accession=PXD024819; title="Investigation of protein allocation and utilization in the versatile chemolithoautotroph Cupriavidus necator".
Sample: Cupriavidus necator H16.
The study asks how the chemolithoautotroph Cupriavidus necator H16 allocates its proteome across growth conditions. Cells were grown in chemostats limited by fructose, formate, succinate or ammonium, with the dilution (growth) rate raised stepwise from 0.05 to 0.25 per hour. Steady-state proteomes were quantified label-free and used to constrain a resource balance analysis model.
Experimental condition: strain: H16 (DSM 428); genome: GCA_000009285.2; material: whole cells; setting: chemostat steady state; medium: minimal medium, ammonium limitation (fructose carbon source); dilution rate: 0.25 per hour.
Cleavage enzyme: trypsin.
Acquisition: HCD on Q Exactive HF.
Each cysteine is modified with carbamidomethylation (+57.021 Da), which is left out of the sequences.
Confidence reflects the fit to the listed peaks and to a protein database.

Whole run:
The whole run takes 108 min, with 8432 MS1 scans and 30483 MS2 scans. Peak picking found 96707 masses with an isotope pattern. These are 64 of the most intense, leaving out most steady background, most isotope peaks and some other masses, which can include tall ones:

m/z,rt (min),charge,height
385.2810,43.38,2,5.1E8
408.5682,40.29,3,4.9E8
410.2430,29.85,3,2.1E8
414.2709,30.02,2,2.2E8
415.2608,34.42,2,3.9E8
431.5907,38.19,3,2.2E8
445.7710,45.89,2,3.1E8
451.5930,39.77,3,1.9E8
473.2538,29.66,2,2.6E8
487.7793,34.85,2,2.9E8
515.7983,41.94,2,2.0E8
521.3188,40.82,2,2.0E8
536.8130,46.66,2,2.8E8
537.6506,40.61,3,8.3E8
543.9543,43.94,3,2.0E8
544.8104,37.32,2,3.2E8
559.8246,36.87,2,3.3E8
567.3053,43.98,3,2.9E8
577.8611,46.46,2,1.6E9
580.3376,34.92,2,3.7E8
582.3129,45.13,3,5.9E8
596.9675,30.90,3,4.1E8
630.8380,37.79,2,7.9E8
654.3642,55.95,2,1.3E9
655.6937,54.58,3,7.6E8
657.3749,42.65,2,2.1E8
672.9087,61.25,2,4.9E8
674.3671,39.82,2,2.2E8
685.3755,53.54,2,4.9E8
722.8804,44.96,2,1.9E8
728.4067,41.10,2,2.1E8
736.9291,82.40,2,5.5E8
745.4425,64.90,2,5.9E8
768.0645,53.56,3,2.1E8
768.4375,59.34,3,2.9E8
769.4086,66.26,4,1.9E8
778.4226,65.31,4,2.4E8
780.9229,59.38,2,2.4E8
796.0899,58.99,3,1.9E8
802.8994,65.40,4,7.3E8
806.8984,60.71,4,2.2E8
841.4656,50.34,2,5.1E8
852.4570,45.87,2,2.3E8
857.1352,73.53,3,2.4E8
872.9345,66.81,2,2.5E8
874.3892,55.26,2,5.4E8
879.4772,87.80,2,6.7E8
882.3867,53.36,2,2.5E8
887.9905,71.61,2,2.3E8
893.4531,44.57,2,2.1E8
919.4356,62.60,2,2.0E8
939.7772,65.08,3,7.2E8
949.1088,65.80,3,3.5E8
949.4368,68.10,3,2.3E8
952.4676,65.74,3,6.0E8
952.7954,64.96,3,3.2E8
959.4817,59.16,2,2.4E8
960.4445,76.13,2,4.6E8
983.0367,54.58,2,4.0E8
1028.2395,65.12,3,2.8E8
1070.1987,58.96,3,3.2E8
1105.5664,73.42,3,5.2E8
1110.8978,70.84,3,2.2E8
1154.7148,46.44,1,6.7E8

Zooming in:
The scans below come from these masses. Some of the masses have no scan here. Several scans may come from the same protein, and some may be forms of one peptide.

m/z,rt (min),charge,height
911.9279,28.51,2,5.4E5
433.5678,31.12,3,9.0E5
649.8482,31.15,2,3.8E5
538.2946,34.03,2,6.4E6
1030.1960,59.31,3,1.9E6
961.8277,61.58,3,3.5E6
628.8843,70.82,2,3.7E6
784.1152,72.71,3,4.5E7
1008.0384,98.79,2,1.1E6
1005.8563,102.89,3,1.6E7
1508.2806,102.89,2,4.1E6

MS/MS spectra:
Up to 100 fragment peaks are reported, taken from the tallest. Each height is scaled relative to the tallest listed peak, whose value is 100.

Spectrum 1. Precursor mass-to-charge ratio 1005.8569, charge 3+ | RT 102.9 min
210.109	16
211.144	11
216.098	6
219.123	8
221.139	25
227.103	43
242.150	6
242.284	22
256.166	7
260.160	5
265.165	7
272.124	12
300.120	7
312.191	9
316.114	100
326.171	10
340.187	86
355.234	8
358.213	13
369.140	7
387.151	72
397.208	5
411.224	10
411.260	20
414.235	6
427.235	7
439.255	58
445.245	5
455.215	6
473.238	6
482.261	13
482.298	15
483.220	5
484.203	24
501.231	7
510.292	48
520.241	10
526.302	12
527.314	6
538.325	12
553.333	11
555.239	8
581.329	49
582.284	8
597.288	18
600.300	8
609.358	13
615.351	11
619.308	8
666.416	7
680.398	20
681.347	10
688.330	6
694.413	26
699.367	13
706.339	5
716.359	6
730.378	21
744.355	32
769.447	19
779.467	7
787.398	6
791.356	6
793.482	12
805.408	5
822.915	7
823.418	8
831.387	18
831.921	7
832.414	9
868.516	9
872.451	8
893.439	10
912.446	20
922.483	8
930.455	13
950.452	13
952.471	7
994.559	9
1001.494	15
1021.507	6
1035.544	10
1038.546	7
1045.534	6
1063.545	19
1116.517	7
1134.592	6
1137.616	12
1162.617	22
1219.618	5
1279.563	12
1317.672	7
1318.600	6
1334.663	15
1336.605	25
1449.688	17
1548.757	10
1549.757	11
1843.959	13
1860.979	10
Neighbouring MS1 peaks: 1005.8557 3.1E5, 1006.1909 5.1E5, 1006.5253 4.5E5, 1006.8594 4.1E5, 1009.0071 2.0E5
Hits:
- DAEAPIFSVADYGLVGDLNTVVPELVAALG (near certain, 99%)
Matched peaks: 260.160 y3; 769.447 y8; 868.516 y9; 316.114 b3; 387.151 b4; 484.203 b5; 597.288 b6; 744.355 b7; 831.387 b8; 930.455 b9; 1001.494 b10; 1116.517 b11; 1336.605 b13; 1449.688 b14; 1548.757 b15; 242.150 y3-H2O; 369.140 b4-H2O; 912.446 b9-H2O; 1318.600 b13-H2O; 716.359 a7; 256.166 AAL internal; 272.124 AEA internal; 326.171 VPE internal; 340.187 PEL internal; 355.234 LVAA internal; 358.213 PIF internal; 411.224 EAPI internal; 414.235 NTVV internal; 439.255 VPEL internal; 445.245 PIFS internal; 510.292 PELVA internal; 581.329 PELVAA internal; 615.351 PIFSVA internal; 1549.757 b15 iso1

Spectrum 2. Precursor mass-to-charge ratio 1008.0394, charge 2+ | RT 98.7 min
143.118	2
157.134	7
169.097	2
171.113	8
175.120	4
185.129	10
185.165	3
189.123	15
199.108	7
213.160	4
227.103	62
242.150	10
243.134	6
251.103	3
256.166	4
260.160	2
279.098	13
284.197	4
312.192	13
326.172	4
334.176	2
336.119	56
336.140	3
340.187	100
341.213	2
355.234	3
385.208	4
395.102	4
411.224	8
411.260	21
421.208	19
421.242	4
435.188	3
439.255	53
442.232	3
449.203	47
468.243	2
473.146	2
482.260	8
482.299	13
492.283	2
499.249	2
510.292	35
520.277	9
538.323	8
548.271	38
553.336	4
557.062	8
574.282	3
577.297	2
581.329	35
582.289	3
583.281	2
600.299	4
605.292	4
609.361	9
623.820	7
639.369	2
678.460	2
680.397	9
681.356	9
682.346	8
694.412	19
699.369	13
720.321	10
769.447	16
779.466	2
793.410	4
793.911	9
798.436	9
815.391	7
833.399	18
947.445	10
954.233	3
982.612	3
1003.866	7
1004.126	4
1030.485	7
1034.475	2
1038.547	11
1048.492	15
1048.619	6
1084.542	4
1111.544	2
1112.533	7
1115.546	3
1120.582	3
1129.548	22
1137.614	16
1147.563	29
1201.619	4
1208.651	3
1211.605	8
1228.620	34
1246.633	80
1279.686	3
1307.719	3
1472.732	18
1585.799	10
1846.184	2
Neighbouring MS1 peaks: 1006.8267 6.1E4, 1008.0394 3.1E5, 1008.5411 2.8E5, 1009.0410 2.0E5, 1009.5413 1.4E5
Compared with scan 1, the neutral mass is about 1000.48 Da lighter. Recurring here: that scan's y3 and y8. Shifted by that mass: scan 1's b13 to 336.119 (b3 here), b14 to 449.203 (b4 here), b15 to 548.271 (b5 here).
Hits:
- DYGLVGDLNTVVPELVAALG (near certain, 99%)
Matched peaks: 189.123 y2; 260.160 y3; 769.447 y8; 279.098 b2; 336.119 b3; 449.203 b4; 548.271 b5; 605.292 b6; 720.321 b7; 833.399 b8; 947.445 b9; 1048.492 b10; 1147.563 b11; 1246.633 b12; 1472.732 b14; 1585.799 b15; 171.113 y2-H2O; 242.150 y3-H2O; 815.391 b8-H2O; 1030.485 b10-H2O; 1129.548 b11-H2O; 1228.620 b12-H2O; 251.103 a2; 421.208 a4; 520.277 a5; 577.297 a6; 256.166 AAL internal; 284.197 LVA internal; 326.172 VPE internal; 334.176 YGL internal; 340.187 PEL internal; 355.234 LVAA internal; 385.208 LVGD internal; 439.255 VPEL internal; 510.292 PELVA internal; 581.329 PELVAA internal

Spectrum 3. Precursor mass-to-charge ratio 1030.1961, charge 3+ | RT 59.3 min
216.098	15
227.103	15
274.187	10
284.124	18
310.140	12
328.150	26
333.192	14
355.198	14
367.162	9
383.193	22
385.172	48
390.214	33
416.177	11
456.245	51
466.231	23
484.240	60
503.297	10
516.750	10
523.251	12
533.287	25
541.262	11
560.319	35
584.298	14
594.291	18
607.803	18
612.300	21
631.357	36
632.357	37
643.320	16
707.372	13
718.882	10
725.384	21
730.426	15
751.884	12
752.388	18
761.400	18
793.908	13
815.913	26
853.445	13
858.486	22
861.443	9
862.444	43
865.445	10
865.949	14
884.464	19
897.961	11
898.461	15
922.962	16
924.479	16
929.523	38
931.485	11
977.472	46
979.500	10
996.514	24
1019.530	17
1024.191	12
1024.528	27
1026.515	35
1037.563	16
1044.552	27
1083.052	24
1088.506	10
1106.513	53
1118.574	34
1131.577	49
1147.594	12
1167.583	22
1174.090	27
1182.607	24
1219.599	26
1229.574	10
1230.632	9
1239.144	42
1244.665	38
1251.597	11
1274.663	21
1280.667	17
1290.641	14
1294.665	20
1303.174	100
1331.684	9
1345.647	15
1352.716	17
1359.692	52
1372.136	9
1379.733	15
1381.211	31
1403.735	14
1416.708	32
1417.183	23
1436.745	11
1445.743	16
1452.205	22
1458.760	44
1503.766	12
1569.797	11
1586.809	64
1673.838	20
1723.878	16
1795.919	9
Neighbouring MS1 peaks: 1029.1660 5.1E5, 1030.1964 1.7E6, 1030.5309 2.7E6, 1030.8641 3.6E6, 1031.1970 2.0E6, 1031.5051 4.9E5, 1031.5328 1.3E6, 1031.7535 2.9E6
Hits:
- TPEGVGALQALGAEAHQVDLSDAGAVAGLGWK (near certain, 99%)
Matched peaks: 333.192 y2; 390.214 y3; 503.297 y4; 560.319 y5; 631.357 y6; 730.426 y7; 858.486 y9; 929.523 y10; 1044.552 y11; 1131.577 y12; 1244.665 y13; 1359.692 y14; 1458.760 y15; 1586.809 y16; 793.908 y16++; 1723.878 y17; 862.444 y17++; 897.961 y18++; 1026.515 y21++; 1083.052 y22++; 1118.574 y23++; 1182.607 y24++; 1239.144 y25++; 1274.663 y26++; 1303.174 y27++; 1352.716 y28++; 1381.211 y29++; 1445.743 y30++; 996.514 y31+++; 328.150 b3; 385.172 b4; 484.240 b5; 541.262 b6; 612.300 b7; 725.384 b8; 853.445 b9; 924.479 b10; 1037.563 b11; 1294.665 b14; 751.884 b16++; 815.913 b17++; 865.445 b18++; 922.962 b19++; 979.500 b20++; 1569.797 y16-NH3; 1174.090 y24-NH3++; 1230.632 y25-NH3++; 1436.745 y30-H2O++; 310.140 b3-H2O; 367.162 b4-H2O; 466.231 b5-H2O; 523.251 b6-H2O; 594.291 b7-H2O; 707.372 b8-H2O; 456.245 a5; 1024.191 p-H2O+++; 1024.528 p-NH3+++; 227.103 PE internal; 284.124 PEG internal; 383.193 PEGV internal; 752.388 b16++ iso1; 865.949 b18++ iso1; 898.461 y18++ iso1

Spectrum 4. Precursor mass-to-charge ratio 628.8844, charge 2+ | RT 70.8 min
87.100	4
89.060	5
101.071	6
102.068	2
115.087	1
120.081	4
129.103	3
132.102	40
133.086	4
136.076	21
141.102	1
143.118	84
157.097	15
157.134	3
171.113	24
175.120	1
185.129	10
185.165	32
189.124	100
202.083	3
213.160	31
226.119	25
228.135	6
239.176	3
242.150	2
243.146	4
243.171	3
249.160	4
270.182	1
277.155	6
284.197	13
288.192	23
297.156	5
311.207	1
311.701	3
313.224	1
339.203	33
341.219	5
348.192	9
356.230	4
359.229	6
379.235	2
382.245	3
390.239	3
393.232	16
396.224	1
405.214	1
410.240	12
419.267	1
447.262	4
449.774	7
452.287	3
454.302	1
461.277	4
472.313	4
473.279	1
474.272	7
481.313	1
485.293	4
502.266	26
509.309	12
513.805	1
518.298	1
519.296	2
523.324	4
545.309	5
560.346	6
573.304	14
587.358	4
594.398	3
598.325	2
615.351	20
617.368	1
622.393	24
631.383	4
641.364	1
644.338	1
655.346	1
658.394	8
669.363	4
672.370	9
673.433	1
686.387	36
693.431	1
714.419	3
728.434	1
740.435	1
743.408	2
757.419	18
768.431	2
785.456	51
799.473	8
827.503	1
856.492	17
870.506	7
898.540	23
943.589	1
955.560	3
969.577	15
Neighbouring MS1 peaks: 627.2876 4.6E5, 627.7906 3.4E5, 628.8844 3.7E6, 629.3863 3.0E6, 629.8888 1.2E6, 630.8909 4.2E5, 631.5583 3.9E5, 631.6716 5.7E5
Hits:
- IVAPQLYIAVGI (near certain, 99%)
Matched peaks: 132.102 y1; 189.124 y2; 288.192 y3; 359.229 y4; 472.313 y5; 213.160 b2; 284.197 b3; 509.309 b5; 622.393 b6; 785.456 b7; 898.540 b8; 969.577 b9; 171.113 y2-H2O; 270.182 y3-H2O; 341.219 y4-H2O; 768.431 b7-NH3; 185.165 a2; 481.313 a5; 594.398 a6; 129.103 VG-CO internal; 157.097 VG internal; 157.134 IA-CO internal; 185.129 IA internal; 226.119 PQ internal; 228.135 AVG internal; 242.150 QL internal; 249.160 LY-CO internal; 277.155 LY internal; 297.156 APQ internal; 339.203 PQL internal; 348.192 YIA internal; 390.239 LYI internal; 396.224 VAPQ internal; 405.214 QLY internal; 410.240 APQL internal; 447.262 YIAV internal; 461.277 LYIA internal; 502.266 PQLY internal; 518.298 QLYI internal; 615.351 PQLYI internal; 686.387 PQLYIA internal; 101.071 imm(Q); 136.076 imm(Y)

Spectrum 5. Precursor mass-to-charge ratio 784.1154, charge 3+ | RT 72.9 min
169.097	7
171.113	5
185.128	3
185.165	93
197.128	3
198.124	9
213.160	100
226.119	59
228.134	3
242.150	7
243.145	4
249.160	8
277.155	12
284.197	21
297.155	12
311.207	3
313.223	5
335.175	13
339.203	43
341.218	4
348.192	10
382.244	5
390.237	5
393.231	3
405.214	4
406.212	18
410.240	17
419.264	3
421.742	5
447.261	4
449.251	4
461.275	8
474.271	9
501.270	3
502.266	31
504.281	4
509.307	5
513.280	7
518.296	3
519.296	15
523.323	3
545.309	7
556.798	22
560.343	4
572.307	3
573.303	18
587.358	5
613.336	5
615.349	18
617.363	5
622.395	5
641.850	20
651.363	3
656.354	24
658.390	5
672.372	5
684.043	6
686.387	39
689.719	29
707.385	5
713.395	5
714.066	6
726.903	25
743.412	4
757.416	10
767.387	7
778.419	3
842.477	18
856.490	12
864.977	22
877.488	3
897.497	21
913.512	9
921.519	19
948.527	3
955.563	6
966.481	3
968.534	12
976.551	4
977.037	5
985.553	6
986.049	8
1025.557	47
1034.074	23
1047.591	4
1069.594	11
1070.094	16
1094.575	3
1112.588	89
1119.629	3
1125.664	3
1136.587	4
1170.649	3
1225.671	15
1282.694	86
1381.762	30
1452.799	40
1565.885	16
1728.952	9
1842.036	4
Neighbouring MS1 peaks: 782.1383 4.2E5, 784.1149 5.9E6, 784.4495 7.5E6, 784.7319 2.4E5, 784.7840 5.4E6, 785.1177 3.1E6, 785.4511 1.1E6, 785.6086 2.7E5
Relative to scan 4, the neutral mass is about 1093.57 Da heavier. Shared peaks include that scan's b2, b3, b5 and b6. Shifted by that mass: that scan's y1 to 1225.671 (y12 here), y2 to 1282.694 (y13 here), y3 to 1381.762 (y14 here), y4 to 1452.799 (y15 here), y5 to 1565.885 (y16 here).
Hits:
- IVAPQLYIAVGISGAIQHLAGMK (near certain, 99%)
Matched peaks: 335.175 y3; 406.212 y4; 519.296 y5; 656.354 y6; 897.497 y8; 449.251 y8++; 968.534 y9; 1025.557 y10; 513.280 y10++; 1112.588 y11; 556.798 y11++; 1225.671 y12; 613.336 y12++; 1282.694 y13; 641.850 y13++; 1381.762 y14; 1452.799 y15; 726.903 y15++; 1565.885 y16; 1728.952 y17; 864.977 y17++; 1842.036 y18; 921.519 y18++; 985.553 y19++; 1034.074 y20++; 689.719 y20+++; 1069.594 y21++; 713.395 y21+++; 213.160 b2; 284.197 b3; 509.307 b5; 622.395 b6; 1125.664 b11; 502.266 y5-NH3; 767.387 y7-NH3; 1094.575 y11-H2O; 976.551 y19-H2O++; 977.037 y19-NH3++; 185.165 a2; 169.097 AP internal; 171.113 VA internal; 185.128 IA internal; 198.124 PQ-CO internal; 226.119 PQ internal; 228.134 AVG internal; 242.150 QL internal; 249.160 LY-CO internal; 277.155 LY internal; 297.155 APQ internal; 339.203 PQL internal; 341.218 IAVG internal; 348.192 YIA internal; 390.237 LYI internal; 405.214 QLY internal; 410.240 APQL internal; 447.261 YIAV internal; 461.275 LYIA internal; 518.296 QLYI internal; 615.349 PQLYI internal; 686.387 PQLYIA internal; 986.049 y19++ iso1; 1070.094 y21++ iso1

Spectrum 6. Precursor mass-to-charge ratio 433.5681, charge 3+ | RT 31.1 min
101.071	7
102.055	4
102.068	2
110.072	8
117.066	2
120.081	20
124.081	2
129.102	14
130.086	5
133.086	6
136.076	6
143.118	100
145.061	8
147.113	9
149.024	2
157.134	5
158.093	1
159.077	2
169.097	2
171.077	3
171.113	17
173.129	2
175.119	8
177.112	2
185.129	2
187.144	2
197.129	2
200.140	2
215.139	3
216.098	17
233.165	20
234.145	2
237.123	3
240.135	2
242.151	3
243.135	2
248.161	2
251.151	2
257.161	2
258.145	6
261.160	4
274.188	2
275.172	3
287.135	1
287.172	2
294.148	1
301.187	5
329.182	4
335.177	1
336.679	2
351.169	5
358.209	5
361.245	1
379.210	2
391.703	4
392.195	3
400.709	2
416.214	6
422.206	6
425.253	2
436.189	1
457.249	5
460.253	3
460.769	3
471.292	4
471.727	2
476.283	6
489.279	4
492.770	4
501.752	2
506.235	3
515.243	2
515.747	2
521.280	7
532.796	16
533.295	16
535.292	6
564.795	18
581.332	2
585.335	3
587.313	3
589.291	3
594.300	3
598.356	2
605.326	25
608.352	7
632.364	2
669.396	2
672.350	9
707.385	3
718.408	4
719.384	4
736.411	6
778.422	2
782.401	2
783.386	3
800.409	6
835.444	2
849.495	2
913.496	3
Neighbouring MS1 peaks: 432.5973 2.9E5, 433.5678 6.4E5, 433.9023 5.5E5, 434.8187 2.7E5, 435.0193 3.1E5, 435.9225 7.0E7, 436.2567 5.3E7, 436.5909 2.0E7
Hits:
- GISGAIQHLAGM(ox)K (near certain, 99%)
Matched peaks: 147.113 y1; 294.148 y2; 351.169 y3; 422.206 y4; 535.292 y5; 672.350 y6; 336.679 y6++; 800.409 y7; 400.709 y7++; 913.496 y8; 457.249 y8++; 492.770 y9++; 521.280 y10++; 564.795 y11++; 171.113 b2; 258.145 b3; 129.102 y1-H2O; 130.086 y1-NH3; 287.172 y3-CH4SO; 358.209 y4-CH4SO; 471.292 y5-CH4SO; 608.352 y6-CH4SO; 736.411 y7-CH4SO; 783.386 y7-NH3; 392.195 y7-NH3++; 849.495 y8-CH4SO; 425.253 y8-CH4SO++; 460.769 y9-CH4SO++; 489.279 y10-CH4SO++; 532.796 y11-CH4SO++; 240.135 b3-H2O; 143.118 a2; 216.098 SGA internal; 242.151 GAI internal; 329.182 ISGA internal; 379.210 IQH internal; 101.071 imm(Q); 110.072 imm(H); 533.295 y11-CH4SO++ iso1

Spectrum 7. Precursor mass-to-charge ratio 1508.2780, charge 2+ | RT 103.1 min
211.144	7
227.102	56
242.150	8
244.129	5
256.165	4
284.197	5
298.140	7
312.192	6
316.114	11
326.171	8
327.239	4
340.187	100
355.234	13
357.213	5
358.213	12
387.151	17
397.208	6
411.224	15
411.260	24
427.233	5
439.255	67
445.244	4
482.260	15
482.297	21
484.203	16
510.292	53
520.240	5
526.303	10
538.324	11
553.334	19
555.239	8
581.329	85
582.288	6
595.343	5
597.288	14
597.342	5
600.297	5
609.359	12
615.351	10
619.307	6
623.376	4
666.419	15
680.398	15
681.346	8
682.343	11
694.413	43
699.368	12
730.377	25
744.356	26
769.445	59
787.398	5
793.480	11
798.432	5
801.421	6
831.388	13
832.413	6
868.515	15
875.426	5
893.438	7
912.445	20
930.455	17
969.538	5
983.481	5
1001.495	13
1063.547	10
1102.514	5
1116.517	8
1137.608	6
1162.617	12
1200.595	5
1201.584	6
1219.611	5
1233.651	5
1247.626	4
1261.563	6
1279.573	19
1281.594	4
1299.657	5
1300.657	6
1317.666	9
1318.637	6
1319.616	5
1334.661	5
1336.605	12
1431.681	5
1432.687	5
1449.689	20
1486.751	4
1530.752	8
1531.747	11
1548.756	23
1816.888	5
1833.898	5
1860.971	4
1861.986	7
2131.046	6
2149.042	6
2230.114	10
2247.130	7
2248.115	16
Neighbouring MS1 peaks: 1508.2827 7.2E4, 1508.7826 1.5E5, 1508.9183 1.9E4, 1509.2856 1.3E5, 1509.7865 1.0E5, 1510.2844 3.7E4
Same neutral mass as scan 1, at another charge and at about the same time. Recurring here: scan 1's b9, b10, b11, b13, b14, b15, y8 and y9.
Hits:
- DAEAPIFSVADYGLVGDLNTVVPELVAALG (near certain, 99%)
Matched peaks: 769.445 y8; 868.515 y9; 316.114 b3; 387.151 b4; 484.203 b5; 597.288 b6; 744.356 b7; 831.388 b8; 930.455 b9; 1001.495 b10; 1116.517 b11; 1279.573 b12; 1336.605 b13; 1449.689 b14; 1548.756 b15; 1833.898 b18; 2247.130 b22; 242.150 y3-H2O; 912.445 b9-H2O; 983.481 b10-H2O; 1261.563 b12-H2O; 1431.681 b14-H2O; 1530.752 b15-H2O; 256.165 AAL internal; 284.197 LVA internal; 298.140 EAP internal; 326.171 VPE internal; 340.187 PEL internal; 355.234 LVAA internal; 358.213 PIF internal; 411.224 EAPI internal; 439.255 VPEL internal; 445.244 PIFS internal; 510.292 PELVA internal; 581.329 PELVAA internal; 615.351 PIFSVA internal; 1432.687 b14-H2O iso1; 1531.747 b15-H2O iso1; 2248.115 b22 iso1

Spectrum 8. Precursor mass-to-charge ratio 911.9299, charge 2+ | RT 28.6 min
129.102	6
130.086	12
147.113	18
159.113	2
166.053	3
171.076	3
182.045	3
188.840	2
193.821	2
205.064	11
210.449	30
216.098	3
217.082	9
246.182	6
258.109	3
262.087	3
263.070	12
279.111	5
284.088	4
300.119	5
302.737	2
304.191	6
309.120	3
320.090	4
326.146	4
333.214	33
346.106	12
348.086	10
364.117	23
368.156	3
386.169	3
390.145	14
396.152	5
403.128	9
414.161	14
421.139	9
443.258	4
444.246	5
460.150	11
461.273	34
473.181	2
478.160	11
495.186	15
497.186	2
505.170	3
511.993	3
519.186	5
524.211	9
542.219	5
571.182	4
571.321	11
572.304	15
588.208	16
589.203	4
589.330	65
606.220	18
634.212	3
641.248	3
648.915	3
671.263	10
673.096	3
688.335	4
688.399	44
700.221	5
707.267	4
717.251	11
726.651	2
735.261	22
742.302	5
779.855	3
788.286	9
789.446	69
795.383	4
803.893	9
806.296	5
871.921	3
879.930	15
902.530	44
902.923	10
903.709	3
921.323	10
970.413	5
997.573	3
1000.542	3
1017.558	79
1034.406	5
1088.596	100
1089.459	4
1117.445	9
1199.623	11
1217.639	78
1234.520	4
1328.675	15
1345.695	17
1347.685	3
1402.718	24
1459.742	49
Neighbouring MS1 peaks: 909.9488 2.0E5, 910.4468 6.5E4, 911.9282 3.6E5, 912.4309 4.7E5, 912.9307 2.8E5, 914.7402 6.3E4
Hits:
- TDM(ox)GGQEADLTVQQSVK (near certain, 99%)
Matched peaks: 147.113 y1; 246.182 y2; 333.214 y3; 461.273 y4; 589.330 y5; 688.399 y6; 789.446 y7; 902.530 y8; 1017.558 y9; 1088.596 y10; 1217.639 y11; 1345.695 y12; 1402.718 y13; 1459.742 y14; 803.893 y15++; 217.082 b2; 364.117 b3; 421.139 b4; 478.160 b5; 606.220 b6; 735.261 b7; 806.296 b8; 921.323 b9; 1034.406 b10; 1234.520 b12; 129.102 y1-H2O; 130.086 y1-NH3; 443.258 y4-H2O; 444.246 y4-NH3; 571.321 y5-H2O; 572.304 y5-NH3; 1199.623 y11-H2O; 1328.675 y12-NH3; 795.383 y15-NH3++; 300.119 b3-CH4SO; 346.106 b3-H2O; 403.128 b4-H2O; 414.161 b5-CH4SO; 460.150 b5-H2O; 542.219 b6-CH4SO; 588.208 b6-H2O; 671.263 b7-CH4SO; 717.251 b7-H2O; 742.302 b8-CH4SO; 788.286 b8-H2O; 970.413 b10-CH4SO; 1117.445 b11-H2O; 707.267 a7; 879.930 p-CH4SO++; 902.923 p-H2O++; 205.064 M(ox)G internal; 216.098 QS internal; 258.109 QE internal; 262.087 M(ox)GG internal; 263.070 DM(ox) internal; 320.090 DM(ox)G internal; 386.169 GQEA internal; 390.145 M(ox)GGQ internal

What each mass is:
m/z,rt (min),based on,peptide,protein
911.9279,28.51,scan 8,TDM(ox)GGQEADLTVQQSVK,Dehydrogenase with different specificities (Related to short-chain alcohol dehydrogenases) (Q0KF98)
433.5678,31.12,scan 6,GISGAIQHLAGM(ox)K,fixB
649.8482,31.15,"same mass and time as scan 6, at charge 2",GISGAIQHLAGM(ox)K,fixB
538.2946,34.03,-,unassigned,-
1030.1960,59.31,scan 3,TPEGVGALQALGAEAHQVDLSDAGAVAGLGWK,Dehydrogenase with different specificities (Related to short-chain alcohol dehydrogenases) (Q0KF98)
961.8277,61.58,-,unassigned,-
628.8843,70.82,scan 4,IVAPQLYIAVGI,fixB
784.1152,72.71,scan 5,IVAPQLYIAVGISGAIQHLAGMK,fixB
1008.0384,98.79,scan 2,DYGLVGDLNTVVPELVAALG,fixB
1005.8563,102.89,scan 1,DAEAPIFSVADYGLVGDLNTVVPELVAALG,fixB
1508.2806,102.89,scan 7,DAEAPIFSVADYGLVGDLNTVVPELVAALG,fixB

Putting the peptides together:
- Scans 1, 2, 4, 5, 6 and 7: 5 peptides of Electron transfer flavoprotein subunit alpha (fixB, Q0KDF9). These scans cover residues 249-271 and 282-311 of its 311 residues.
- Scans 3 and 8: 2 peptides of Dehydrogenase with different specificities (Related to short-chain alcohol dehydrogenases) (H16_A0171, Q0KF98). These scans cover residues 34-65 and 183-199 of its 226 residues.